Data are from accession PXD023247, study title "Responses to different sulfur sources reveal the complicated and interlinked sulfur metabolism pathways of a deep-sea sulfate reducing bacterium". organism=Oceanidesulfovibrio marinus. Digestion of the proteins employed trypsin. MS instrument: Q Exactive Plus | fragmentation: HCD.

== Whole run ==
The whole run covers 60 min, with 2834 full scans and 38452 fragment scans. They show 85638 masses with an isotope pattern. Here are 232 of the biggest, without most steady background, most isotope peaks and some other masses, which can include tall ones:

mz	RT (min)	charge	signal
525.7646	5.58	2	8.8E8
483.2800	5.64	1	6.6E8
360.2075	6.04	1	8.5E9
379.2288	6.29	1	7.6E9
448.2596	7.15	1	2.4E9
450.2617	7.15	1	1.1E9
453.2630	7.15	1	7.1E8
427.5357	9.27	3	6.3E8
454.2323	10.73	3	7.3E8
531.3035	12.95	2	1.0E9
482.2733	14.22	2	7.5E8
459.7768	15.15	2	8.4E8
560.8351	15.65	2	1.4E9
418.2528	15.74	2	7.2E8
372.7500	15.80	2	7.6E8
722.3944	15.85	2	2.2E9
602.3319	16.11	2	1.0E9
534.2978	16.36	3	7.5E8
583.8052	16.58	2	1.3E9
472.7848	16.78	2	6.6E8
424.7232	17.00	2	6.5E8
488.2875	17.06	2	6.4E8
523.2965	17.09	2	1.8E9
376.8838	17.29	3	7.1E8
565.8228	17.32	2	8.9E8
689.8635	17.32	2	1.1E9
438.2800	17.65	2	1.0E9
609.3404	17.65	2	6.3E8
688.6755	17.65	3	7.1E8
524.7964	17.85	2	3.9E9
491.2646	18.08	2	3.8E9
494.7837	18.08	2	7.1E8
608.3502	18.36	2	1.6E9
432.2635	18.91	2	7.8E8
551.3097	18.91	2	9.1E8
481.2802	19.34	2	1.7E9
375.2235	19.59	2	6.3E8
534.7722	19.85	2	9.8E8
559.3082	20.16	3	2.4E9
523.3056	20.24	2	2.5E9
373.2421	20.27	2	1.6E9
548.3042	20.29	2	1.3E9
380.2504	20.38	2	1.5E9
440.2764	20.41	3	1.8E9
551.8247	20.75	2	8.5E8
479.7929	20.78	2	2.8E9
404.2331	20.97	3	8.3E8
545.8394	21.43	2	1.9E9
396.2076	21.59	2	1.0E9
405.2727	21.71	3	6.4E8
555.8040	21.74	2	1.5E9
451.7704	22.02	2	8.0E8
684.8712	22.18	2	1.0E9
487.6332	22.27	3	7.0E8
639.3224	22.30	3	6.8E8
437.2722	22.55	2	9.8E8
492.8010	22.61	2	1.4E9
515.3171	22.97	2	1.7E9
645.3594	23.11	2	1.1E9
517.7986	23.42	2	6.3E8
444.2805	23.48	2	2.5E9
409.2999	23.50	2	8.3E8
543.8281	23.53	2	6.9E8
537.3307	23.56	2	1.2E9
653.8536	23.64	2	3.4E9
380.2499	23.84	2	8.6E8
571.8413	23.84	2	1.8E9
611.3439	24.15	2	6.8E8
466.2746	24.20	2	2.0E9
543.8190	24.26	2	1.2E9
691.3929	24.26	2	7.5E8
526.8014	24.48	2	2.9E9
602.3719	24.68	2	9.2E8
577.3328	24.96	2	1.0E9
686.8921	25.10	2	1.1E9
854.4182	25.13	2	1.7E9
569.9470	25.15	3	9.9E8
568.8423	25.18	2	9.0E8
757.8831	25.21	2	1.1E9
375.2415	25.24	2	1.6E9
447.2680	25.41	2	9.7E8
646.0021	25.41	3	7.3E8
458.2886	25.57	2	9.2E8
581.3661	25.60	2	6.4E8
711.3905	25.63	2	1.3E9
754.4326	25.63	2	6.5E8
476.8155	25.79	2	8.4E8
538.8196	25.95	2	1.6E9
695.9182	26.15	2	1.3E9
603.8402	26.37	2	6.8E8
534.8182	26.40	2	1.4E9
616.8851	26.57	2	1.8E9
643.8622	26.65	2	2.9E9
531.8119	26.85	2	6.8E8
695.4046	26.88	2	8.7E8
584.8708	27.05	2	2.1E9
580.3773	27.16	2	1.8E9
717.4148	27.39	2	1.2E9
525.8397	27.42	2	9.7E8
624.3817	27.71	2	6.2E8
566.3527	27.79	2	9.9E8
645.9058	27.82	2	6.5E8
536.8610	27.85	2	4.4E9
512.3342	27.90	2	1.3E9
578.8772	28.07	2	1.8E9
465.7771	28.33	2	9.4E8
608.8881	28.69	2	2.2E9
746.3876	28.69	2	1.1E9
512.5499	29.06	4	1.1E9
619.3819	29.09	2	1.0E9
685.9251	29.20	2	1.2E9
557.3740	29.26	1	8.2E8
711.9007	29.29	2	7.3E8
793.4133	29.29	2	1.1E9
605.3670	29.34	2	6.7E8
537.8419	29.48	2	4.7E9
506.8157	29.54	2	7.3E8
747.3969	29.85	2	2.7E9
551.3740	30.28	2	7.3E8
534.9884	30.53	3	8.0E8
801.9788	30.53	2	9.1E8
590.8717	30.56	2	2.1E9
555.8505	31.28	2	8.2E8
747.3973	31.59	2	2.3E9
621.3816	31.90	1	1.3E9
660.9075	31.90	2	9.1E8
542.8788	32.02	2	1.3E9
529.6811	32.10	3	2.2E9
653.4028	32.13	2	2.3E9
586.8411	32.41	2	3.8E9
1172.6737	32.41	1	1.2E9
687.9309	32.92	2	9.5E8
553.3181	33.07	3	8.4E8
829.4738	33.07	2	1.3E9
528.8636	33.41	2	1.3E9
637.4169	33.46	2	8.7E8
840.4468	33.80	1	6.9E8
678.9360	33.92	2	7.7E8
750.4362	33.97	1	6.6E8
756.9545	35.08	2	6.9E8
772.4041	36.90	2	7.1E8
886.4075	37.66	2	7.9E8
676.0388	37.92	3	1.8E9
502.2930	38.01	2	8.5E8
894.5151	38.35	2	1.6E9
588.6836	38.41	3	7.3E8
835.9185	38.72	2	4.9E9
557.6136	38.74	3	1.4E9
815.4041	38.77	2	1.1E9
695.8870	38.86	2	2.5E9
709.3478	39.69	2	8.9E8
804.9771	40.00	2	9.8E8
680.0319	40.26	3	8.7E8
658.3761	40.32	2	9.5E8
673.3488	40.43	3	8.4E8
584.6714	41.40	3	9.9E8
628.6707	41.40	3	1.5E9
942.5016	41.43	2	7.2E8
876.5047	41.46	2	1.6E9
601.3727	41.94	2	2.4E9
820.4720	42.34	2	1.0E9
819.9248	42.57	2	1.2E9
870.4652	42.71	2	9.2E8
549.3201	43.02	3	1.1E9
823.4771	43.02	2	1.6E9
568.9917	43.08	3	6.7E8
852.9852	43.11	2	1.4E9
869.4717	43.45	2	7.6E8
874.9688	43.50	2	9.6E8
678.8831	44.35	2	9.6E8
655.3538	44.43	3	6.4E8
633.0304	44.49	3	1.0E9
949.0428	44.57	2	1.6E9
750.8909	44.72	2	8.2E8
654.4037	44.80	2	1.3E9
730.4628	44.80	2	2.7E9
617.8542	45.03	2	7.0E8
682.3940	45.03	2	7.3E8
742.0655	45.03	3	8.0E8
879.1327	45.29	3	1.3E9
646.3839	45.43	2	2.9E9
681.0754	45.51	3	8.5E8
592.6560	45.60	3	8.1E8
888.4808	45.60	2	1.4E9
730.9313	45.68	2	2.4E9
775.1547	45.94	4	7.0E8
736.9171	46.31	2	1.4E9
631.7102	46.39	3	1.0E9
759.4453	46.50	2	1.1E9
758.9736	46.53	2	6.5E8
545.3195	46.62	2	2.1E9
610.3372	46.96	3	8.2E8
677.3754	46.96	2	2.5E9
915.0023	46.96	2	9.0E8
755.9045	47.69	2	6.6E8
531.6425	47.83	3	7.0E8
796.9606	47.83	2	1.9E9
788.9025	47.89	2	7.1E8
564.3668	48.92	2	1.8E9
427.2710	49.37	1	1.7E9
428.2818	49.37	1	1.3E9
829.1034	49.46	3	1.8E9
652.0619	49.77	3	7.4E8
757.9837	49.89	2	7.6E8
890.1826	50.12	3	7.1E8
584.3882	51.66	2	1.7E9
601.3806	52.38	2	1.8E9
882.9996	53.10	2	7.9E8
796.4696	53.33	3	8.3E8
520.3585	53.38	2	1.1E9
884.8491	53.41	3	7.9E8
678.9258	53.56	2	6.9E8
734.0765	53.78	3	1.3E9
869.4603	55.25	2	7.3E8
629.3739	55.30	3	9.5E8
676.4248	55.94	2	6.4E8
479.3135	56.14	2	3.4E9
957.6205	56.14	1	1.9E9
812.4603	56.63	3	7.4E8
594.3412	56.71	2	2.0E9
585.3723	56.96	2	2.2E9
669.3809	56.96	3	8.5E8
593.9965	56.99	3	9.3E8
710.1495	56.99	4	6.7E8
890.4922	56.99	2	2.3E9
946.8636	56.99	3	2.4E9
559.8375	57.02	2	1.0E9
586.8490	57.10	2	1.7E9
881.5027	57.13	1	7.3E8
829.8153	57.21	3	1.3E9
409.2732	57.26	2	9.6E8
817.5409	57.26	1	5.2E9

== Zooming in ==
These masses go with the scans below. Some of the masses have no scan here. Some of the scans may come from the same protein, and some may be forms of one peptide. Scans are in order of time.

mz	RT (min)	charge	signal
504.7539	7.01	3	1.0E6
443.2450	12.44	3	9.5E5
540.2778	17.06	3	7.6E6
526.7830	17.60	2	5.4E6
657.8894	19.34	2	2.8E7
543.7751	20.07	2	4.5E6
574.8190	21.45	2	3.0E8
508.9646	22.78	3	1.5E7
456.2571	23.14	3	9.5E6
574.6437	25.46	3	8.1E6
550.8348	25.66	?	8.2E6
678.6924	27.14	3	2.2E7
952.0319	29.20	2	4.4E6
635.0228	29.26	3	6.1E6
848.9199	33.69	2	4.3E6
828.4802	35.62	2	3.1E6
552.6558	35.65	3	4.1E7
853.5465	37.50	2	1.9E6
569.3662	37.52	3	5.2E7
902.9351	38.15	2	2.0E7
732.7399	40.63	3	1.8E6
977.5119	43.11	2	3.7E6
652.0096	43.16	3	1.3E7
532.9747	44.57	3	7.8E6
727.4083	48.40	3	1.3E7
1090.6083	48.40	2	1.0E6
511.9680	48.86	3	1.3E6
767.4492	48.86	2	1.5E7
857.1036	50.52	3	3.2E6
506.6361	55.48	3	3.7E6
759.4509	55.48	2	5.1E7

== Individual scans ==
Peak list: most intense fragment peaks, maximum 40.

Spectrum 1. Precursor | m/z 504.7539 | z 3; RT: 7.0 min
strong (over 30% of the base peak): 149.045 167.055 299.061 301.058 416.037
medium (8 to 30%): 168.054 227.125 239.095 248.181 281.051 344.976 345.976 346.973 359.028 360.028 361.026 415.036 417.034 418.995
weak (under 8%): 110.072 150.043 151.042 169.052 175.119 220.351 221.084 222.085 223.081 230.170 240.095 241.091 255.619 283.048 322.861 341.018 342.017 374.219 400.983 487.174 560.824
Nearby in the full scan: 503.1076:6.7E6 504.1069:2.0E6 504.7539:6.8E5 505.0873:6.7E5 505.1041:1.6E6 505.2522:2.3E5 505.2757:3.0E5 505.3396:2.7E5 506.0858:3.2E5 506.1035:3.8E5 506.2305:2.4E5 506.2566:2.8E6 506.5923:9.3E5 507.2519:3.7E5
Proposed peptides: no confident match

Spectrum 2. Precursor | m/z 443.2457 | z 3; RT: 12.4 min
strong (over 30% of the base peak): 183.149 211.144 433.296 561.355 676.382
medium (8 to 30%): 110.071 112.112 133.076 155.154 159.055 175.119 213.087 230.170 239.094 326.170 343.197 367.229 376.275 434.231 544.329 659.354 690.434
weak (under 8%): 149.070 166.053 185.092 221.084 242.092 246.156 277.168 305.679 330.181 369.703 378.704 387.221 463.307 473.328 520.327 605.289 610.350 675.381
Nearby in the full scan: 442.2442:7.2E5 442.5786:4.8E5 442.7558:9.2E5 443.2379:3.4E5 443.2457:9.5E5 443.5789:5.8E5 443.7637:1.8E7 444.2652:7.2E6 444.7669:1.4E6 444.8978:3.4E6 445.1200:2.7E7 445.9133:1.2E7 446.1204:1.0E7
Proposed peptides: {"[+229.1629]-HVSGLTEEAR": "90%"}
From: Sigma-54-dependent Fis family transcriptional regulator (E8L03_17315, A0ABX6NLL5)
Identified fragments: 230.17 [tag ion], 110.07 [imm(H)], 367.23 [b1+], 175.12 [y1+], 605.29 [y5+], 305.68 [b4++], 277.17 [b3++], 610.35 [b4+], 246.16 [y2+]

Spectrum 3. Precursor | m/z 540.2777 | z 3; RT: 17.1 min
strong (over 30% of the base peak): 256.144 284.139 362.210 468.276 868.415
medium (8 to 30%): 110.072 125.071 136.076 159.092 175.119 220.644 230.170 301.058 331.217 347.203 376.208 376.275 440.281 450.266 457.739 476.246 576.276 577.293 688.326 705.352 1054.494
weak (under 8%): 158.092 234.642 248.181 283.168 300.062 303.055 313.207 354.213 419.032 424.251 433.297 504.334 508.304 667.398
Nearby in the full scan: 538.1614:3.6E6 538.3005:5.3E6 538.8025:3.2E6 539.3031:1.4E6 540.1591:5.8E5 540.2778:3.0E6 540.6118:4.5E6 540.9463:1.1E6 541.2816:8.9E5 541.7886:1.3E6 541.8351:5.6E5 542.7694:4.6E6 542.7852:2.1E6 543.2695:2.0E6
Proposed peptides: {"[+229.1629]-THPWYQTETAR": "99%"}
From: Universal stress protein (DQK91_10555, A0A6P1ZHB9)
Identified fragments: 468.28 [b2+], 868.42 [y7+], 256.14 [internal PW-CO], 284.14 [internal PW], 331.22 [b1+], 175.12 [y1+], 705.35 [y6+], 440.28 [a2+], 577.29 [y5+], 376.21 [b4++], 230.17 [tag ion], 347.20 [y3+], 136.08 [imm(Y)], 450.27 [b2-H2O+], 159.09 [imm(W)], 1054.49 [y8+], 110.07 [imm(H)], 576.28 [y9++], 457.74 [b5++], 476.25 [y4+], 688.33 [y6-NH3+], 234.64 [b2++], 283.17 [b3++], 158.09 [y1-NH3+]

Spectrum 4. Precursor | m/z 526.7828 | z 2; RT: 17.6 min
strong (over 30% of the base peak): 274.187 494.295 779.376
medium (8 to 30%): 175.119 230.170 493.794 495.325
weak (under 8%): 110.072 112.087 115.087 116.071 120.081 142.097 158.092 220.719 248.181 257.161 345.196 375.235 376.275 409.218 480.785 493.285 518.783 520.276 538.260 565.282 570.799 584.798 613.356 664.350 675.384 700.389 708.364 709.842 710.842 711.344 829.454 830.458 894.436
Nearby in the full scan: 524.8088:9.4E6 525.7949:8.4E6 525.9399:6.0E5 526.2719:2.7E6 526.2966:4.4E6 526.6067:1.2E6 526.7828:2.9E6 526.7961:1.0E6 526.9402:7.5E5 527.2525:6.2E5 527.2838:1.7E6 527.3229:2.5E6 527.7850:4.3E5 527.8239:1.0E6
Proposed peptides: {"[+229.1629]-DGYVDVR": "98%"}
From: SsrA-binding protein (smpB, A0A6P1ZKS2)
Identified fragments: 274.19 [y2+], 779.38 [b5+], 175.12 [y1+], 230.17 [tag ion], 158.09 [y1-NH3+], 565.28 [b3+], 345.20 [b1+], 257.16 [y2-NH3+], 664.35 [b4+], 112.09 [imm(R-NH3)], 708.36 [y6+]

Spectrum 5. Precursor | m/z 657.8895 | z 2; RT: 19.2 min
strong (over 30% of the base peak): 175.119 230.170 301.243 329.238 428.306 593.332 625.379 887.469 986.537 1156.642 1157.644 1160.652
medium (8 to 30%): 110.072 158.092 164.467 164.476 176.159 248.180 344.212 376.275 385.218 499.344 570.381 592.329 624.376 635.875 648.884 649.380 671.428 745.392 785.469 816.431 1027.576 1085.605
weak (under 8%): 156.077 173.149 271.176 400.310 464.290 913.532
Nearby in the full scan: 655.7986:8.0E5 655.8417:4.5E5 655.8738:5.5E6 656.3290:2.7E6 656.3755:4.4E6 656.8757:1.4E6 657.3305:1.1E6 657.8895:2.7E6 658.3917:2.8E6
Proposed peptides: {"[+229.1629]-VVAATNQNLR": "99%"}
From: Sigma-54-dependent Fis family transcriptional regulator (E8L03_17315, A0ABX6NLL5)
Identified fragments: 230.17 [tag ion], 329.24 [b1+], 986.54 [y9+], 175.12 [y1+], 301.24 [a1+], 887.47 [y8+], 428.31 [b2+], 570.38 [b4+], 499.34 [b3+], 649.38 [parent-NH3++], 816.43 [y7+], 671.43 [b5+], 648.88 [parent-H2O++], 745.39 [y6+], 785.47 [b6+], 1027.58 [b8+], 158.09 [y1-NH3+], 385.22 [y3-NH3+], 271.18 [y2-NH3+], 913.53 [b7+], 400.31 [a2+]

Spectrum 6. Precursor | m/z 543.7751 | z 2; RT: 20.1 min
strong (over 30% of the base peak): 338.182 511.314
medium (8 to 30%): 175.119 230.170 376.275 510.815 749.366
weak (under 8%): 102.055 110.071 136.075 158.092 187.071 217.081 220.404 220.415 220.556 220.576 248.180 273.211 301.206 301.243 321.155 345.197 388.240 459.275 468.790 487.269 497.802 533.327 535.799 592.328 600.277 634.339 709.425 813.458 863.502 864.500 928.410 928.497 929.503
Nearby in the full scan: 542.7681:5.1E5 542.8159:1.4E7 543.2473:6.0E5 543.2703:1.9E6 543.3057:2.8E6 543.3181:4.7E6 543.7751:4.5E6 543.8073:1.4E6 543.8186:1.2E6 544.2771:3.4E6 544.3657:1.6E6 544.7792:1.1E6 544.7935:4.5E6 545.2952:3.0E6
Proposed peptides: {"[+229.1629]-AGEFDYR": "75%"}
From: ABC transporter substrate-binding protein (E8L03_05610, A0ABX6NCW1), if the peptide is right
Identified fragments: 338.18 [y2+], 749.37 [b5+], 230.17 [tag ion], 175.12 [y1+], 459.28 [a3+], 136.08 [imm(Y)], 487.27 [b3+], 273.21 [a1+], 158.09 [y1-NH3+], 301.21 [b1+], 321.16 [y2-NH3+], 102.06 [imm(E)], 600.28 [y4+], 634.34 [b4+]

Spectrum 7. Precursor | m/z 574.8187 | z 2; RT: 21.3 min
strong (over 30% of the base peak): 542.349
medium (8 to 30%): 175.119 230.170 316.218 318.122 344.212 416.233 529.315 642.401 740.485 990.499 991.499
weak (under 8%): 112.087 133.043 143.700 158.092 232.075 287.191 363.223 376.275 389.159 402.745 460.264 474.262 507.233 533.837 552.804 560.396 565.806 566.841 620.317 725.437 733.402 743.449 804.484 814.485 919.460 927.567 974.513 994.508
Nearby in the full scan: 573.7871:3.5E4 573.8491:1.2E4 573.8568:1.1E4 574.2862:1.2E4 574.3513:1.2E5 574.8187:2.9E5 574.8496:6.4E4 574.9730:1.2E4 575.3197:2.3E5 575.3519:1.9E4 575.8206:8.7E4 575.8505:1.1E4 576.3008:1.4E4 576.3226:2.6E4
Proposed peptides: {"[+229.1629]-GELITAC[+57.0215]R": "99%"}
From: ABC transporter substrate-binding protein (E8L03_05610, A0ABX6NCW1)
Identified fragments: 175.12 [y1+], 230.17 [tag ion], 529.32 [b3+], 318.12 [y2-NH3+], 642.40 [b4+], 416.23 [b2+], 743.45 [b5+], 133.04 [imm(C(cam))], 158.09 [y1-NH3+], 814.49 [b6+], 733.40 [y6+], 112.09 [imm(R-NH3)], 389.16 [y3-NH3+], 565.81 [parent-H2O++], 507.23 [y4+], 620.32 [y5+], 974.51 [b7+], 287.19 [b1+], 725.44 [b5-H2O+]

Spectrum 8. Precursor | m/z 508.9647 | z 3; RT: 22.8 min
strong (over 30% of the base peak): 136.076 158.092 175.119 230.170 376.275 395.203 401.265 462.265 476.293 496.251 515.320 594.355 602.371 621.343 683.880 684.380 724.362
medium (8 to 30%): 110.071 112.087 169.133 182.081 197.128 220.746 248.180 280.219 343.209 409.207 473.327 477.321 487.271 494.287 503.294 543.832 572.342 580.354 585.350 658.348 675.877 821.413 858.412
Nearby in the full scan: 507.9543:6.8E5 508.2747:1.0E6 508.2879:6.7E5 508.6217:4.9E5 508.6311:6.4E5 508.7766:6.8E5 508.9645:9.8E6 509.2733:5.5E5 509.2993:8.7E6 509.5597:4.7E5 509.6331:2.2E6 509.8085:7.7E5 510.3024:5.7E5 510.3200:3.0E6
Proposed peptides: {"[+229.1629]-K[+229.1629]VDLDGTYR": "99%"}
From: PilZ domain-containing protein (E8L03_17400, A0ABX6NLM9)
Identified fragments: 401.27 [b3++], 136.08 [imm(Y)], 515.32 [b5++], 175.12 [y1+], 496.25 [y4+], 230.17 [tag ion], 724.36 [y6+], 594.36 [b7++], 158.09 [y1-NH3+], 543.83 [b6++], 112.09 [imm(R-NH3)], 585.35 [b7-H2O++]

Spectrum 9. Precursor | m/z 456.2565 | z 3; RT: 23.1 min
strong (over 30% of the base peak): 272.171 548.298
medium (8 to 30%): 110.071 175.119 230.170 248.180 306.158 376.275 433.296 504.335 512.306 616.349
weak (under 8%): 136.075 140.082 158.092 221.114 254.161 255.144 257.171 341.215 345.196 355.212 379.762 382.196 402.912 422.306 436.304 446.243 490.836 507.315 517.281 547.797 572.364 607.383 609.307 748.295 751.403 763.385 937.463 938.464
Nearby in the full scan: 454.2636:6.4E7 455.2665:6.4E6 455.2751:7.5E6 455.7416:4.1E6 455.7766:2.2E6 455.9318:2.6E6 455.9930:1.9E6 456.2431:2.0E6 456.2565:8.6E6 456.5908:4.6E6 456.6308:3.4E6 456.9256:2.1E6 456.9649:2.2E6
Proposed peptides: {"[+229.1629]-DMFK[+229.1629]DPR": "45%"}
From: ABC transporter substrate-binding protein (E8L03_05610, A0ABX6NCW1), if the peptide is right
Identified fragments: 272.17 [y2+], 548.30 [b5++], 175.12 [y1+], 230.17 [tag ion], 255.14 [y2-NH3+], 345.20 [b1+], 158.09 [y1-NH3+], 254.16 [y2-H2O+], 751.40 [internal MFK[+229.1629]D]
Likely co-fragmented peptide: [+229.1629]-ATDVM[+15.9949]VAGK[+229.1629], charge 3, m/z 455.93; its peaks: 376.28 [y1+], 433.30 [y2+], 504.34 [y3+], 517.28 [b3+], 616.35 [b4+], 763.39 [b5+]

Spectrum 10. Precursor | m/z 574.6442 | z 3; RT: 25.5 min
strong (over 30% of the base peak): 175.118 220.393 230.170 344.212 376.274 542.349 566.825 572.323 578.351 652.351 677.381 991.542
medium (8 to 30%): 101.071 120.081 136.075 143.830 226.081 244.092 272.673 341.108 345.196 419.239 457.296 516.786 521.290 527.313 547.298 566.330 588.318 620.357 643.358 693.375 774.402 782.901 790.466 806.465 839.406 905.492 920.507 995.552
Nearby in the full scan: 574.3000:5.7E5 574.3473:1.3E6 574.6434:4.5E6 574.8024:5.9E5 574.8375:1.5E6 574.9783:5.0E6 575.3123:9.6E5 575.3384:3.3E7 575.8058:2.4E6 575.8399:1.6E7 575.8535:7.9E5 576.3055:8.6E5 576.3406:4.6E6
Proposed peptides: {"[+229.1629]-SARPELYEQPFR": "60%"}
From: Cyclase family protein (E8L03_19730, A0ABX6NMU3), if the peptide is right
Identified fragments: 230.17 [tag ion], 175.12 [y1+], 652.35 [b9++], 588.32 [b8++], 774.40 [b11++], 136.08 [imm(Y)], 547.30 [y4+], 272.67 [b3++], 839.41 [y6+], 527.31 [b3-NH3+], 419.24 [y3+], 120.08 [imm(F)], 101.07 [imm(Q)]

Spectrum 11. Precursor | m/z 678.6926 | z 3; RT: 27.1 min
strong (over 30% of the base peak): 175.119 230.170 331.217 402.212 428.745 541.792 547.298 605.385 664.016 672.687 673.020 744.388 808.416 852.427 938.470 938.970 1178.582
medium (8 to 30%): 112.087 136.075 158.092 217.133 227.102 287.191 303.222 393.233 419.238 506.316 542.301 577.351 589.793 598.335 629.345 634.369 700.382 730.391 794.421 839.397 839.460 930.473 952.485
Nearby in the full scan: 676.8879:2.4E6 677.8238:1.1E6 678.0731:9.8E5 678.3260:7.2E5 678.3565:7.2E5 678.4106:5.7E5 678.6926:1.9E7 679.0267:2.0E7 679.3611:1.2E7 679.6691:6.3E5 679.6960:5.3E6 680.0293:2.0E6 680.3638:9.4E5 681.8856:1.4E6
Proposed peptides: {"[+229.1629]-TPNSARPELYEQPFR": "99%"}
From: Cyclase family protein (E8L03_19730, A0ABX6NMU3)
Identified fragments: 175.12 [y1+], 428.75 [b6++], 331.22 [b1+], 808.42 [b12++], 852.43 [y14++], 744.39 [b11++], 1178.58 [y9+], 230.17 [tag ion], 547.30 [y4+], 673.02 [parent-NH3+++], 402.21 [y3-NH3+], 541.79 [b8++], 672.69 [parent-H2O+++], 303.22 [a1+], 930.47 [b14++], 952.49 [y7+], 419.24 [y3+], 589.79 [y9++], 598.34 [b9++], 227.10 [internal PE], 112.09 [imm(R-NH3)], 629.35 [b4+], 839.46 [b6-NH3+], 136.08 [imm(Y)], 700.38 [b5+], 839.40 [y6+], 158.09 [y1-NH3+]

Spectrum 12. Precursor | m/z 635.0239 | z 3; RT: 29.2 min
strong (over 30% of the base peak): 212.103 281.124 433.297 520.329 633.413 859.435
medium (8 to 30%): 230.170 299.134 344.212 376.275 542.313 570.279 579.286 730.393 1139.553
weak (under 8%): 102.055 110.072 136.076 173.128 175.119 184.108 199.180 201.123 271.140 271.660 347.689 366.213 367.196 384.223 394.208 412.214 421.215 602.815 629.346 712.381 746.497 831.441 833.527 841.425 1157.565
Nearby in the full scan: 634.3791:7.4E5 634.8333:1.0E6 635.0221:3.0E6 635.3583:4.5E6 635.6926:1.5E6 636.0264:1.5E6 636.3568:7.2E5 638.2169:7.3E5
Proposed peptides: {"[+229.1629]-NPTSTEPNSIISGK[+229.1629]": "99%"}
From: DNA ligase (DQK91_21210, A0A6P1ZC69)
Identified fragments: 520.33 [y3+], 859.44 [b6+], 633.41 [y4+], 281.12 [internal PNS-H2O], 433.30 [y2+], 212.10 [internal PN], 299.13 [internal PNS], 230.17 [tag ion], 376.28 [y1+], 344.21 [b1+], 1139.55 [b9-H2O+], 730.39 [b5+], 542.31 [b3+], 629.35 [b4+], 841.43 [b6-H2O+], 1157.57 [b9+], 831.44 [a6+], 746.50 [y5+], 201.12 [internal SI], 712.38 [b5-H2O+], 184.11 [internal PN-CO], 173.13 [internal SI-CO], 102.06 [imm(E)], 833.53 [y6+]

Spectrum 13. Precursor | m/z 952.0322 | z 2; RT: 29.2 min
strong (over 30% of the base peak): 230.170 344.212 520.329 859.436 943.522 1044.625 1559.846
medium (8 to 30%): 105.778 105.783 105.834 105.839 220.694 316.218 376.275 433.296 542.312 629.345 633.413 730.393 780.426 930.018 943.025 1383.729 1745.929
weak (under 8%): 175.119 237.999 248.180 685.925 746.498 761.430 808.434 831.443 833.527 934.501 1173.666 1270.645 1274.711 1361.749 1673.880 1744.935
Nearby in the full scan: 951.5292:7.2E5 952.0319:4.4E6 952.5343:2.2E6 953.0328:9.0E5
Same neutral mass as scan 12, at another charge and at about the same time. Recurring here: that scan's b5+, b6+, y1+, y2+, y3+, y4+, y5+ and y6+.
Proposed peptides: {"[+229.1629]-NPTSTEPNSIISGK[+229.1629]": "99%"}
From: DNA ligase (DQK91_21210, A0A6P1ZC69)
Identified fragments: 344.21 [b1+], 1044.63 [y8+], 859.44 [b6+], 230.17 [tag ion], 520.33 [y3+], 943.52 [parent-NH3++], 1559.85 [y13+], 943.03 [parent-H2O++], 633.41 [y4+], 433.30 [y2+], 376.28 [y1+], 316.22 [a1+], 780.43 [y13++], 629.35 [b4+], 730.39 [b5+], 1383.73 [b11+], 542.31 [b3+], 1270.65 [b10+], 831.44 [a6+], 1173.67 [y9+], 1361.75 [y11+], 1274.71 [y10+], 833.53 [y6+], 746.50 [y5+]

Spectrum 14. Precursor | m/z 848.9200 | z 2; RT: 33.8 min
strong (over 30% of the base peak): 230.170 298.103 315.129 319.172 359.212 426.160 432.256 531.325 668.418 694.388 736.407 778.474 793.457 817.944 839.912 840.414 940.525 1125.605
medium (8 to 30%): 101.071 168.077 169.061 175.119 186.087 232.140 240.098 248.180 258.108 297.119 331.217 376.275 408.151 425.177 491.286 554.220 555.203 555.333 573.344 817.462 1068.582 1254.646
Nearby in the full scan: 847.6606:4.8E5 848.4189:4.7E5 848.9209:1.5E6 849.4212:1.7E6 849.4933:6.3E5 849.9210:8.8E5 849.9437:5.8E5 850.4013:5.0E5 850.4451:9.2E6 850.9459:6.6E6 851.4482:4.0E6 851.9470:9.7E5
Proposed peptides: {"QGEQEGQFVYVISGR": "99%"}
From: Crp/Fnr family transcriptional regulator (DQK91_04920, A0A6P1ZJV6)
Identified fragments: 319.17 [y3+], 1125.61 [y10+], 694.39 [y6+], 432.26 [y4+], 315.13 [b3+], 840.41 [parent-H2O++ iso1], 940.53 [y8+], 839.91 [parent-H2O++], 426.16 [b4-NH3+], 298.10 [b3-NH3+], 531.33 [y5+], 793.46 [y7+], 175.12 [y1+], 297.12 [b3-H2O+], 258.11 [internal EQ], 1254.65 [y11+], 555.20 [b5-NH3+], 186.09 [b2+], 240.10 [internal EQ-H2O], 168.08 [b2-H2O+], 425.18 [b4-H2O+], 232.14 [y2+], 101.07 [a1+], 1068.58 [y9+], 169.06 [b2-NH3+], 554.22 [b5-H2O+]

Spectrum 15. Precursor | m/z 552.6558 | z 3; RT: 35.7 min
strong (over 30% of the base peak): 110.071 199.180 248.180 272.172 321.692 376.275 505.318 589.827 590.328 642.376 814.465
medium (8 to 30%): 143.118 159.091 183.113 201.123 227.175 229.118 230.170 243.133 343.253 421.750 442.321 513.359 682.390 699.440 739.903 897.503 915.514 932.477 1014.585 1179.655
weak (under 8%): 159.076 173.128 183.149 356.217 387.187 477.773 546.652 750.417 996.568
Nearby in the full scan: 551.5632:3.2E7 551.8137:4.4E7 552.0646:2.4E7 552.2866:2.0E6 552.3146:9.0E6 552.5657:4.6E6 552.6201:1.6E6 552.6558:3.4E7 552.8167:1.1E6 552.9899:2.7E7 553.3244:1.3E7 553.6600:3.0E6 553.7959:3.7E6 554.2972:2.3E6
Proposed peptides: {"[+229.1629]-LVAWDTVHEK[+229.1629]": "99%"}
From: Major royal jelly protein (DQK91_03865, A0A6P1ZNF1)
Identified fragments: 321.69 [y3++], 505.32 [y2+], 110.07 [imm(H)], 642.38 [y3+], 376.28 [y1+], 814.47 [b5+], 513.36 [b3+], 915.51 [b6+], 201.12 [internal TV], 230.17 [tag ion], 442.32 [b2+], 159.09 [imm(W)], 1014.59 [b7+], 421.75 [y5++], 343.25 [b1+], 699.44 [b4+], 183.11 [internal TV-H2O], 897.50 [b6-H2O+], 546.65 [parent-H2O+++], 173.13 [internal TV-CO], 996.57 [b7-H2O+]

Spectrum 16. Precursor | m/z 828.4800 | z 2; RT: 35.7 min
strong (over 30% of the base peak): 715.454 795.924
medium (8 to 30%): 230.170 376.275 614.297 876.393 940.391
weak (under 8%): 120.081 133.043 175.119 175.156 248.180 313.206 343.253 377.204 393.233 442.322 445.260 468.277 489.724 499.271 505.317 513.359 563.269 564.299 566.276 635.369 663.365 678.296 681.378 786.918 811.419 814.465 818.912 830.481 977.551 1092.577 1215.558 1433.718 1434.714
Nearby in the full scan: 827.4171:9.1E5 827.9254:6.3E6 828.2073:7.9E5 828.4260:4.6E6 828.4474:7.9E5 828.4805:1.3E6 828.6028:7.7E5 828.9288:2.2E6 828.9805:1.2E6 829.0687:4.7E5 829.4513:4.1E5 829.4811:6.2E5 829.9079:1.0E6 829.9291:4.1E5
The same neutral mass as scan 15, at another charge and at about the same time. The peaks in common include scan 15's b1+, b2+, b3+, b5+, y1+ and y2+.
Proposed peptides: {"[+229.1629]-LVAWDTVHEK[+229.1629]": "90%"}
From: Major royal jelly protein (DQK91_03865, A0A6P1ZNF1)
Identified fragments: 230.17 [tag ion], 376.28 [y1+], 505.32 [y2+], 343.25 [b1+], 442.32 [b2+], 513.36 [b3+], 814.47 [b5+]
Likely co-fragmented peptide: [+229.1629]-M[+15.9949]ADDFDPIEK[+229.1629], charge 2, m/z 827.92; its peaks: 563.27 [b3+], 678.30 [b4+], 715.45 [y4+], 830.48 [y5+], 940.39 [b6+], 977.55 [y6+], 1092.58 [y7+]

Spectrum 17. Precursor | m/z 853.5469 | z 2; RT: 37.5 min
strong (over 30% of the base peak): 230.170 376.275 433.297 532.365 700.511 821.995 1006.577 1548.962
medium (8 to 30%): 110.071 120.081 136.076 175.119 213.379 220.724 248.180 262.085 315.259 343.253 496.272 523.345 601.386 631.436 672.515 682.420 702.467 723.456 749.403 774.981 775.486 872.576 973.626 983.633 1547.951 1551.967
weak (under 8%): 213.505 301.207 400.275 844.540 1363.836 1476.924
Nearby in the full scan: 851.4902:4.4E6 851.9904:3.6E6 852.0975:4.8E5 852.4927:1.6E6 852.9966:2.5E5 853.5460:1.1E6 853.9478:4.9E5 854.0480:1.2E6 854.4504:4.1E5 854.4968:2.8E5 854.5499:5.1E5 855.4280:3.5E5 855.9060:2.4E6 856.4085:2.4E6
Proposed peptides: {"[+229.1629]-LK[+229.1629]PGESLFK[+229.1629]": "99%"}
From: Crp/Fnr family transcriptional regulator (DQK91_04920, A0A6P1ZJV6)
Identified fragments: 230.17 [tag ion], 700.51 [b2+], 376.28 [y1+], 1006.58 [y7+], 343.25 [b1+], 523.35 [y2+], 682.42 [y8++], 723.46 [y4+], 672.52 [a2+], 315.26 [a1+], 120.08 [imm(F)], 983.63 [b5+], 1363.84 [y8+], 844.54 [parent-H2O++]

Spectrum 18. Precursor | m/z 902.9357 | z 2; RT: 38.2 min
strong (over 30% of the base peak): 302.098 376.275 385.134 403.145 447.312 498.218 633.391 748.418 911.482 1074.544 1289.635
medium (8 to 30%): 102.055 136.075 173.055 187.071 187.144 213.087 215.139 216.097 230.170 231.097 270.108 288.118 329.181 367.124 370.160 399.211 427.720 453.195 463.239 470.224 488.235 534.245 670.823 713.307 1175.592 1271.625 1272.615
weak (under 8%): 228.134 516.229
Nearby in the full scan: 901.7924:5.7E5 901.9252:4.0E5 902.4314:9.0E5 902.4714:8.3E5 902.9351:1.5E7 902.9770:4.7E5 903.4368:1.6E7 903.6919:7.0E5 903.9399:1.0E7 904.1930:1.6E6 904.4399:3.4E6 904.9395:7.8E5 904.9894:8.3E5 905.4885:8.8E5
Proposed peptides: {"DGETINTYYDWAK[+229.1629]": "99%"}
From: Uncharacterized protein (E8L03_17930, A0ABX6NMZ1)
Identified fragments: 385.13 [b4-H2O+], 376.28 [y1+], 633.39 [y3+], 911.48 [y5+], 447.31 [y2+], 748.42 [y4+], 403.15 [b4+], 1289.64 [y8+], 1074.54 [y6+], 302.10 [b3+], 498.22 [b5-H2O+], 1175.59 [y7+], 230.17 [tag ion], 1272.62 [y8-NH3+], 173.06 [b2+], 187.14 [internal TI-CO], 216.10 [internal NT], 213.09 [internal ET-H2O], 329.18 [internal TIN], 231.10 [internal ET], 136.08 [imm(Y)], 270.11 [internal GET-H2O], 215.14 [internal TI], 288.12 [internal GET], 187.07 [internal GE], 102.06 [imm(E)], 1271.63 [y8-H2O+], 488.24 [a5+], 713.31 [b7-H2O+], 228.13 [internal IN], 516.23 [b5+]

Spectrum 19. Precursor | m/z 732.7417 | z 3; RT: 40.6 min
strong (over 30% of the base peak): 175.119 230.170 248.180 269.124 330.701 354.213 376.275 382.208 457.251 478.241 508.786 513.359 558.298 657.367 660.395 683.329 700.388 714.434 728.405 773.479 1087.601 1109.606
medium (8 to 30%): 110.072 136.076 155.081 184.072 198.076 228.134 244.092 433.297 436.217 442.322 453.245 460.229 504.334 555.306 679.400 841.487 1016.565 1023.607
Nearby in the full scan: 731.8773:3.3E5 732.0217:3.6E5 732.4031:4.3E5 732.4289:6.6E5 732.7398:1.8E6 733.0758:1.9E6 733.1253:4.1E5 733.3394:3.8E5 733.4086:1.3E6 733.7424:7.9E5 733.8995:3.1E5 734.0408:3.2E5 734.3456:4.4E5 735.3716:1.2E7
Proposed peptides: {"[+229.1629]-IVAM[+15.9949]LNEAPGNIAVTPQGR": "99%"}
From: Major royal jelly protein (DQK91_03865, A0A6P1ZNF1)
Identified fragments: 728.41 [y7+], 1109.61 [y11+], 269.12 [internal PGN], 660.40 [b4+], 230.17 [tag ion], 558.30 [y5+], 457.25 [y4+], 1087.60 [b8+], 657.37 [y6+], 175.12 [y1+], 382.21 [internal PGNI], 773.48 [b5+], 513.36 [b3+], 244.09 [internal NE], 1016.57 [b7+], 228.13 [internal LN], 442.32 [b2+], 555.31 [y11++], 453.25 [internal PGNIA], 841.49 [y8+], 1023.61 [b8-CH4SO+], 155.08 [internal PG]

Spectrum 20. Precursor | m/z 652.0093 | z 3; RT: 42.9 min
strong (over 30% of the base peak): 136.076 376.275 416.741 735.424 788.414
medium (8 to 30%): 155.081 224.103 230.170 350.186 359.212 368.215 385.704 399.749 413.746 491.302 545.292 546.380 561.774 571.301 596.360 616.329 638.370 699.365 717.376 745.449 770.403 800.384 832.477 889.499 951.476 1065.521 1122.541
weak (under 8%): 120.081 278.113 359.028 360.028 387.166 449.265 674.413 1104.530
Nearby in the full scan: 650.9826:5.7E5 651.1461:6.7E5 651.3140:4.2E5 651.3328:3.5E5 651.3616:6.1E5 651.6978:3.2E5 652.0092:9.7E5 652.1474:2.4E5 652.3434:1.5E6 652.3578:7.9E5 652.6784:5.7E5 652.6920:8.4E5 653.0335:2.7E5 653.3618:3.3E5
Proposed peptides: {"[+229.1629]-EWATAYNGPPFDK[+229.1629]": "99%"}
From: ABC transporter substrate-binding protein (E8L03_05610, A0ABX6NCW1)
Identified fragments: 416.74 [y5++], 735.42 [y4+], 136.08 [imm(Y)], 376.28 [y1+], 788.41 [b5+], 491.30 [y2+], 368.22 [y4++], 638.37 [y3+], 717.38 [b4+], 230.17 [tag ion], 616.33 [b3+], 951.48 [b6+], 1122.54 [b8+], 832.48 [y5+], 155.08 [internal GP], 699.37 [b4-H2O+], 770.40 [b5-H2O+], 359.21 [b1+], 889.50 [y6+], 1065.52 [b7+], 545.29 [b2+], 278.11 [internal YN], 1104.53 [b8-H2O+], 120.08 [imm(F)]

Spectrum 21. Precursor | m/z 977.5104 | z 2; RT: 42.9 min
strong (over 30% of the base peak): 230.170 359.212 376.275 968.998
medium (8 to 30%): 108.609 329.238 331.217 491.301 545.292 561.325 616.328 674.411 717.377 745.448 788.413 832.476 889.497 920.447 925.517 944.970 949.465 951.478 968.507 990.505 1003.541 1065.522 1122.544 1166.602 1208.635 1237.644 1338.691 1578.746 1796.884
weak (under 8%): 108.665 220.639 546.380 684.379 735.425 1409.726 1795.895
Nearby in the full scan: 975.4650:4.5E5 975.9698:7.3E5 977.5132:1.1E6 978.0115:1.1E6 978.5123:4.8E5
The same neutral mass as scan 20, at another charge and at about the same time. The peaks in common include scan 20's b6+, b7+, b8+, y1+, y2+, y4+, y5+ and y6+.
Proposed peptides: {"[+229.1629]-EWATAYNGPPFDK[+229.1629]": "99%"}
From: ABC transporter substrate-binding protein (E8L03_05610, A0ABX6NCW1)
Identified fragments: 376.28 [y1+], 230.17 [tag ion], 969.00 [parent-NH3++], 359.21 [b1+], 889.50 [y6+], 832.48 [y5+], 788.41 [b5+], 717.38 [b4+], 616.33 [b3+], 1122.54 [b8+], 545.29 [b2+], 968.51 [parent-H2O++], 951.48 [b6+], 1003.54 [y7+], 1065.52 [b7+], 1166.60 [y8+], 1578.75 [b12+], 491.30 [y2+], 1338.69 [y10+], 1237.64 [y9+], 331.22 [a1+], 735.43 [y4+], 1409.73 [y11+]

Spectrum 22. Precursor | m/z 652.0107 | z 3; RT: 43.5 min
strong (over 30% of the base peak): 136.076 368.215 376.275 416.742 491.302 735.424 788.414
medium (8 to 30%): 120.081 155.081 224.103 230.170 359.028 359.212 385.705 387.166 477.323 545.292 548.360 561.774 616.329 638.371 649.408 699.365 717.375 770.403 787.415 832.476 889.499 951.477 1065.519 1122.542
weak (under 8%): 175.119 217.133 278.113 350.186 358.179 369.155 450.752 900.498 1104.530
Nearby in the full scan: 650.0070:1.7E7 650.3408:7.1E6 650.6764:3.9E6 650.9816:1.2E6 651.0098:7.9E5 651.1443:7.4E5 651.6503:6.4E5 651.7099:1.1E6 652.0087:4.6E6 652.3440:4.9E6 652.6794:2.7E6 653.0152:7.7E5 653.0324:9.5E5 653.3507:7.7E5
The same neutral mass as scan 21, in a different charge state. The peaks in common include that scan's b6+, b7+, b8+, y1+, y2+, y4+, y5+ and y6+.
Proposed peptides: {"[+229.1629]-EWATAYNGPPFDK[+229.1629]": "99%"}
From: ABC transporter substrate-binding protein (E8L03_05610, A0ABX6NCW1)
Identified fragments: 416.74 [y5++], 735.42 [y4+], 136.08 [imm(Y)], 376.28 [y1+], 788.41 [b5+], 368.22 [y4++], 491.30 [y2+], 638.37 [y3+], 717.38 [b4+], 230.17 [tag ion], 1122.54 [b8+], 951.48 [b6+], 616.33 [b3+], 832.48 [y5+], 699.37 [b4-H2O+], 155.08 [internal GP], 770.40 [b5-H2O+], 359.21 [b1+], 1065.52 [b7+], 120.08 [imm(F)], 545.29 [b2+], 889.50 [y6+], 278.11 [internal YN], 1104.53 [b8-H2O+]

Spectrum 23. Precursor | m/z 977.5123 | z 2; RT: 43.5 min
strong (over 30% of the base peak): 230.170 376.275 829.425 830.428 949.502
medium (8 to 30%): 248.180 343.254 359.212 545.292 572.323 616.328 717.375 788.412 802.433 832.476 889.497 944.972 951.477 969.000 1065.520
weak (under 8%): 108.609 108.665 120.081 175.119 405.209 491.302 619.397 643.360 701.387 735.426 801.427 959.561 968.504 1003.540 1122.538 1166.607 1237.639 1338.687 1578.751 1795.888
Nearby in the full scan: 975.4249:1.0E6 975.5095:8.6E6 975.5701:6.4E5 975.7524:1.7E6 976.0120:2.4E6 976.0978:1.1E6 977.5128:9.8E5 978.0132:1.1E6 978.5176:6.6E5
Same neutral mass as scan 22, at another charge and at about the same time. The peaks in common include scan 22's b6+, b7+, b8+, y1+, y2+, y4+, y5+ and y6+.
Proposed peptides: {"[+229.1629]-EWATAYNGPPFDK[+229.1629]": "99%"}
From: ABC transporter substrate-binding protein (E8L03_05610, A0ABX6NCW1)
Identified fragments: 376.28 [y1+], 230.17 [tag ion], 969.00 [parent-NH3++], 359.21 [b1+], 832.48 [y5+], 889.50 [y6+], 616.33 [b3+], 788.41 [b5+], 1065.52 [b7+], 717.38 [b4+], 545.29 [b2+], 951.48 [b6+], 1122.54 [b8+], 968.50 [parent-H2O++], 1166.61 [y8+], 1003.54 [y7+], 1578.75 [b12+], 120.08 [imm(F)], 1338.69 [y10+], 491.30 [y2+], 735.43 [y4+], 1237.64 [y9+]

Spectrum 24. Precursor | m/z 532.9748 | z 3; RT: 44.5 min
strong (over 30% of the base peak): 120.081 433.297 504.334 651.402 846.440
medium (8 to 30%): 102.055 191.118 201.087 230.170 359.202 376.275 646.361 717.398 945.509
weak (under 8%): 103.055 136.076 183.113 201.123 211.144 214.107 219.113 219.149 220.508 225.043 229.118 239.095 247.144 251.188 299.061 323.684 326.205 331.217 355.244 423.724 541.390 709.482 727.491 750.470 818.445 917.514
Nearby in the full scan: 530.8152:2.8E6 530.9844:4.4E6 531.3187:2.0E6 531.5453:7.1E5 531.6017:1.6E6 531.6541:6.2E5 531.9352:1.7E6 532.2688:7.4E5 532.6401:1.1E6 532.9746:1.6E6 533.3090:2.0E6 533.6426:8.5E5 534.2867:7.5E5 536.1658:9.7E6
Proposed peptides: {"[+229.1629]-TSDLAEVFAGK[+229.1629] picked at isotope +1": "99%"}
From: Major royal jelly protein (DQK91_03865, A0A6P1ZNF1)
Identified fragments: 433.30 [y2+], 120.08 [imm(F)], 846.44 [b6+], 504.33 [y3+], 651.40 [y4+], 717.40 [b5+], 646.36 [b4+], 945.51 [b7+], 102.06 [imm(E)], 376.28 [y1+], 201.09 [internal AE], 230.17 [tag ion], 191.12 [internal FA-CO], 219.11 [internal FA], 219.15 [internal VF-CO], 818.45 [a6+], 247.14 [internal VF], 750.47 [y5+], 326.21 [y4++], 201.12 [internal DL-CO], 331.22 [b1+], 229.12 [internal DL], 917.51 [a7+]

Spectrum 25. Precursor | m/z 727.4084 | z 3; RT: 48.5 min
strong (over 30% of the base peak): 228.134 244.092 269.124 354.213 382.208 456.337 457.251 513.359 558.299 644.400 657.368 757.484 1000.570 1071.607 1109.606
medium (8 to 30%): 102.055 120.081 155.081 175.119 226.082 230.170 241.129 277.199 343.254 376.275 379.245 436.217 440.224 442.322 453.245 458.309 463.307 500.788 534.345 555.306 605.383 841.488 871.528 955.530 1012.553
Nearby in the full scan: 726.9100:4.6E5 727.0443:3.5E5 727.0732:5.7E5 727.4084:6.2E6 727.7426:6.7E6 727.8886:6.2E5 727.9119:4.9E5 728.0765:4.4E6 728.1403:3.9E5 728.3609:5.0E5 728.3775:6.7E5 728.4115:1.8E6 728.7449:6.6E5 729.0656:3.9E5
Relative to scan 19, the neutral mass is about 16.00 Da lighter. Shared peaks include that scan's b3+, y1+, y4+, y5+, y6+, y8+, y11+ and y11++. Moved by the same mass: scan 19's b4+ to 644.40, b5+ to 757.48, b7+ to 1000.57, b8+ to 1071.61.
Proposed peptides: {"[+229.1629]-IVAMLNEAPGNIAVTPQGR": "99%"}
From: Major royal jelly protein (DQK91_03865, A0A6P1ZNF1)
Identified fragments: 644.40 [b4+], 1109.61 [y11+], 269.12 [internal PGN], 757.48 [b5+], 1071.61 [b8+], 657.37 [y6+], 558.30 [y5+], 457.25 [y4+], 513.36 [b3+], 1000.57 [b7+], 244.09 [internal NE], 382.21 [internal PGNI], 228.13 [internal LN], 871.53 [b6+], 226.08 [internal NE-H2O], 343.25 [b1+], 555.31 [y11++], 230.17 [tag ion], 175.12 [y1+], 453.25 [internal PGNIA], 155.08 [internal PG], 841.49 [y8+], 102.06 [imm(E)], 442.32 [b2+], 1012.55 [y10+], 440.22 [y4-NH3+], 955.53 [y9+]

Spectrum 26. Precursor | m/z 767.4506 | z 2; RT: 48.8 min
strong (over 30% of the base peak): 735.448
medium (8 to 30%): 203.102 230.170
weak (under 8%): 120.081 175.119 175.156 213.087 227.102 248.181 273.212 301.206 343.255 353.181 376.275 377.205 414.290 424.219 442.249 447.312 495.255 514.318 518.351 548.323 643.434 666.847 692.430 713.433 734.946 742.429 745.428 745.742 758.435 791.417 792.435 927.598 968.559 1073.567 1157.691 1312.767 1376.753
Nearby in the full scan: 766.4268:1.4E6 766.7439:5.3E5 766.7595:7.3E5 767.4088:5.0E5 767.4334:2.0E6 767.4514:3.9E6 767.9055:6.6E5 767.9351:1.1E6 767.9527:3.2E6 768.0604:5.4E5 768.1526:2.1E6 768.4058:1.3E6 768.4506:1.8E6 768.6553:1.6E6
Proposed peptides: {"[+229.1629]-M[+15.9949]ETALIQTILR": "90%"}
From: Uncharacterized protein (E8L03_14525, A0ABX6NHF0)
Identified fragments: 735.45 [parent-CH4SO++], 230.17 [tag ion], 175.12 [y1+], 758.44 [parent-H2O++], 968.56 [b7-CH4SO+], 442.25 [b2-CH4SO+], 927.60 [y8+], 791.42 [b5+], 377.21 [b1+], 1157.69 [y10+]

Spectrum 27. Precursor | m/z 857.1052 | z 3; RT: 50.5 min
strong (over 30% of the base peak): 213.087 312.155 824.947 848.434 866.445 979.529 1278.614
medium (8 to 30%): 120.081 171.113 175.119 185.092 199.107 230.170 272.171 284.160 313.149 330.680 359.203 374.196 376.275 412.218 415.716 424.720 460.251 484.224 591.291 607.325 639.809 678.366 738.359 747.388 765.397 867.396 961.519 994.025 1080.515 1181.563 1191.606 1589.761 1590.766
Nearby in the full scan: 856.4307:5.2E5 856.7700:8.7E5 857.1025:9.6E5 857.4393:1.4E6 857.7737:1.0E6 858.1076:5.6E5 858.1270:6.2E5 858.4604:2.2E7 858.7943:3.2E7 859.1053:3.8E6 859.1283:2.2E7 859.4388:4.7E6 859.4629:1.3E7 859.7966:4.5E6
Proposed peptides: {"[+229.1629]-EFTASTLPDVPTNVEFMTSPR picked at isotope +1": "99%"}
From: Universal stress protein (DQK91_10555, A0A6P1ZHB9)
Identified fragments: 213.09 [internal PD], 1278.61 [y11+], 848.43 [b6-H2O+], 979.53 [b7+], 866.45 [b6+], 312.16 [internal PDV], 961.52 [b7-H2O+], 867.40 [y7+], 1191.61 [b9+], 678.37 [b4+], 738.36 [y6+], 230.17 [tag ion], 639.81 [y11++], 1590.77 [y14+ iso1], 765.40 [b5+], 1080.52 [y9+], 359.20 [y3+], 607.33 [b3+], 1589.76 [y14+], 185.09 [internal SP], 747.39 [b5-H2O+], 313.15 [internal PTN], 272.17 [y2+], 199.11 [internal PT], 175.12 [y1+], 412.22 [internal VPTN], 591.29 [y5+], 171.11 [internal PT-CO], 460.25 [y4+], 120.08 [imm(F)], 1181.56 [y10+]

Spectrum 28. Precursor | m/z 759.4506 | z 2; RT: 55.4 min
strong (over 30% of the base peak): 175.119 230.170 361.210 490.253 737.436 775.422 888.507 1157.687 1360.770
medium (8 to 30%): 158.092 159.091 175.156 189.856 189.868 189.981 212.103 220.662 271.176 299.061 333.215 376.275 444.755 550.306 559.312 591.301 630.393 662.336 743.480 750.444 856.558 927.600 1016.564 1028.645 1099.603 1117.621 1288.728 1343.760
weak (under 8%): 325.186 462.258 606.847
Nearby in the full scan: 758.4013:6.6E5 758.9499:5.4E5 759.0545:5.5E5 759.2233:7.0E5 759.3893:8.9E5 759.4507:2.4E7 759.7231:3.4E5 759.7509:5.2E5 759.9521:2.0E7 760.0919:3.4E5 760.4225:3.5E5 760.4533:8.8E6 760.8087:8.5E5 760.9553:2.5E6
Relative to scan 26, the neutral mass is about 16.00 Da lighter. Recurring here: that scan's y1+, y8+ and y10+. Moved by the same mass: that scan's b1+ to 361.21, b5+ to 775.42.
Proposed peptides: {"[+229.1629]-METALIQTILR": "99%"}
From: Uncharacterized protein (E8L03_14525, A0ABX6NHF0)
Identified fragments: 175.12 [y1+], 230.17 [tag ion], 775.42 [b5+], 361.21 [b1+], 490.25 [b2+], 888.51 [b6+], 1157.69 [y10+], 750.44 [parent-H2O++], 1028.65 [y9+], 271.18 [y2-NH3+], 333.22 [a1+], 662.34 [b4+], 1016.56 [b7+], 591.30 [b3+], 927.60 [y8+], 1117.62 [b8+], 856.56 [y7+], 743.48 [y6+], 630.39 [y5+], 1099.60 [b8-H2O+], 158.09 [y1-NH3+], 462.26 [a2+]

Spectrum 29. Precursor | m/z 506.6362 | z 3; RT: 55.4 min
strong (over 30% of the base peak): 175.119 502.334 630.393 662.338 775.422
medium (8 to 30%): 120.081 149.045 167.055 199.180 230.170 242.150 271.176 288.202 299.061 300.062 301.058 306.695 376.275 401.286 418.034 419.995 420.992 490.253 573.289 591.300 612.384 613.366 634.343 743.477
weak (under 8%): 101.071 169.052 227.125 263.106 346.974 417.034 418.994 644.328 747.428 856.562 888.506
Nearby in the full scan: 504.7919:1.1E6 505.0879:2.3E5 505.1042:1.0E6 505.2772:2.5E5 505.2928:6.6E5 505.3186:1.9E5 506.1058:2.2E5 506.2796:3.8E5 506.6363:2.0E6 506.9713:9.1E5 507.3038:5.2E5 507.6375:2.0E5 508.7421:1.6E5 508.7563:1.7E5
The same neutral mass as scan 28, at another charge and at about the same time. Recurring here: scan 28's b3+, b4+, b5+, b6+, y1+, y5+, y6+ and y7+.
Proposed peptides: {"[+229.1629]-METALIQTILR": "99%"}
From: Uncharacterized protein (E8L03_14525, A0ABX6NHF0)
Identified fragments: 662.34 [b4+], 775.42 [b5+], 630.39 [y5+], 502.33 [y4+], 175.12 [y1+], 743.48 [y6+], 591.30 [b3+], 612.38 [y5-H2O+], 288.20 [y2+], 613.37 [y5-NH3+], 401.29 [y3+], 573.29 [b3-H2O+], 306.70 [y5-H2O++], 230.17 [tag ion], 271.18 [y2-NH3+], 490.25 [b2+], 634.34 [a4+], 242.15 [internal IQ], 101.07 [imm(Q)], 888.51 [b6+], 747.43 [a5+], 644.33 [b4-H2O+], 856.56 [y7+]

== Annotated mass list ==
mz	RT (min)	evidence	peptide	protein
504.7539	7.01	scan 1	not assigned	-
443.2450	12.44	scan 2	[+229.1629]-HVSGLTEEAR	Sigma-54-dependent Fis family transcriptional regulator (A0ABX6NLL5)
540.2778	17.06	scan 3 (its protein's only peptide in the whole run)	[+229.1629]-THPWYQTETAR	Universal stress protein (A0A6P1ZHB9) (rests on one peptide)
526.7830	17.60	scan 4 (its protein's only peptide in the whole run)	[+229.1629]-DGYVDVR	smpB (rests on one peptide)
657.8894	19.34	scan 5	[+229.1629]-VVAATNQNLR	Sigma-54-dependent Fis family transcriptional regulator (A0ABX6NLL5)
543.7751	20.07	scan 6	[+229.1629]-AGEFDYR (uncertain)	ABC transporter substrate-binding protein (A0ABX6NCW1), if the peptide is right
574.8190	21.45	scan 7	[+229.1629]-GELITAC[+57.0215]R	ABC transporter substrate-binding protein (A0ABX6NCW1)
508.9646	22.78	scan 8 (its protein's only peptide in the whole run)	[+229.1629]-K[+229.1629]VDLDGTYR	PilZ domain-containing protein (A0ABX6NLM9) (rests on one peptide)
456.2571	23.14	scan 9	[+229.1629]-DMFK[+229.1629]DPR (only a guess)	ABC transporter substrate-binding protein (A0ABX6NCW1), if the peptide is right
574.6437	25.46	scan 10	[+229.1629]-SARPELYEQPFR (uncertain)	Cyclase family protein (A0ABX6NMU3), if the peptide is right
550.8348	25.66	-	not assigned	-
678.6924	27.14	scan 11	[+229.1629]-TPNSARPELYEQPFR	Cyclase family protein (A0ABX6NMU3)
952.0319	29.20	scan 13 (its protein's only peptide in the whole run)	[+229.1629]-NPTSTEPNSIISGK[+229.1629]	DNA ligase (A0A6P1ZC69) (rests on one peptide)
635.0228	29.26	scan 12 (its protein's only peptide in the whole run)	[+229.1629]-NPTSTEPNSIISGK[+229.1629]	DNA ligase (A0A6P1ZC69) (rests on one peptide)
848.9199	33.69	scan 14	QGEQEGQFVYVISGR	Crp/Fnr family transcriptional regulator (A0A6P1ZJV6)
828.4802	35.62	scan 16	[+229.1629]-LVAWDTVHEK[+229.1629]	Major royal jelly protein (A0A6P1ZNF1)
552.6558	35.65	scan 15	[+229.1629]-LVAWDTVHEK[+229.1629]	Major royal jelly protein (A0A6P1ZNF1)
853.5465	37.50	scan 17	[+229.1629]-LK[+229.1629]PGESLFK[+229.1629]	Crp/Fnr family transcriptional regulator (A0A6P1ZJV6)
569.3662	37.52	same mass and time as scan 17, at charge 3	[+229.1629]-LK[+229.1629]PGESLFK[+229.1629]	Crp/Fnr family transcriptional regulator (A0A6P1ZJV6)
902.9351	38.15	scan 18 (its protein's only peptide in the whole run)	DGETINTYYDWAK[+229.1629]	Uncharacterized protein (A0ABX6NMZ1) (rests on one peptide)
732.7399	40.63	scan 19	[+229.1629]-IVAM[+15.9949]LNEAPGNIAVTPQGR	Major royal jelly protein (A0A6P1ZNF1)
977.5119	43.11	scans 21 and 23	[+229.1629]-EWATAYNGPPFDK[+229.1629]	ABC transporter substrate-binding protein (A0ABX6NCW1)
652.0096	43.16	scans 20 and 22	[+229.1629]-EWATAYNGPPFDK[+229.1629]	ABC transporter substrate-binding protein (A0ABX6NCW1)
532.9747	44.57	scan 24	[+229.1629]-TSDLAEVFAGK[+229.1629] picked at isotope +1	Major royal jelly protein (A0A6P1ZNF1)
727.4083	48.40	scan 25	[+229.1629]-IVAMLNEAPGNIAVTPQGR	Major royal jelly protein (A0A6P1ZNF1)
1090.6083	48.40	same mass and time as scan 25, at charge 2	[+229.1629]-IVAMLNEAPGNIAVTPQGR	Major royal jelly protein (A0A6P1ZNF1)
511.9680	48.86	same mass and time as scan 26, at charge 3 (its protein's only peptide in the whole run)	[+229.1629]-M[+15.9949]ETALIQTILR	Uncharacterized protein (A0ABX6NHF0) (rests on one peptide)
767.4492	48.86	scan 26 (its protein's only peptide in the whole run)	[+229.1629]-M[+15.9949]ETALIQTILR	Uncharacterized protein (A0ABX6NHF0) (rests on one peptide)
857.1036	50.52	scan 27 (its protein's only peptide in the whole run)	[+229.1629]-EFTASTLPDVPTNVEFMTSPR picked at isotope +1	Universal stress protein (A0A6P1ZHB9) (rests on one peptide)
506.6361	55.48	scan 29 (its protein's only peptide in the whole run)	[+229.1629]-METALIQTILR	Uncharacterized protein (A0ABX6NHF0) (rests on one peptide)
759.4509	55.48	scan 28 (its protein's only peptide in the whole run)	[+229.1629]-METALIQTILR	Uncharacterized protein (A0ABX6NHF0) (rests on one peptide)

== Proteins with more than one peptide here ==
- Scans 2 and 5: 2 peptides of Sigma-54-dependent Fis family transcriptional regulator (E8L03_17315, A0ABX6NLL5). These scans cover residues 403-412 and 463-472 of its 570 residues.
- Scans 3 and 27: 2 peptides of Universal stress protein (DQK91_10555, A0A6P1ZHB9). These scans cover residues 88-108 and 271-281 of its 285 residues.
- Scans 7, 20, 21, 22 and 23: 2 peptides of ABC transporter substrate-binding protein (E8L03_05610, A0ABX6NCW1). These scans cover residues 285-297 and 539-546 of its 607 residues. Scans 6 and 9 may belong here too.
- Scans 14 and 17: 2 peptides of Crp/Fnr family transcriptional regulator (DQK91_04920, A0A6P1ZJV6). These scans cover residues 60-83 of its 179 residues.
- Scans 15, 16, 19, 24 and 25: 3 peptides of Major royal jelly protein (DQK91_03865, A0A6P1ZNF1). These scans cover residues 49-67, 138-147 and 269-279 of its 391 residues.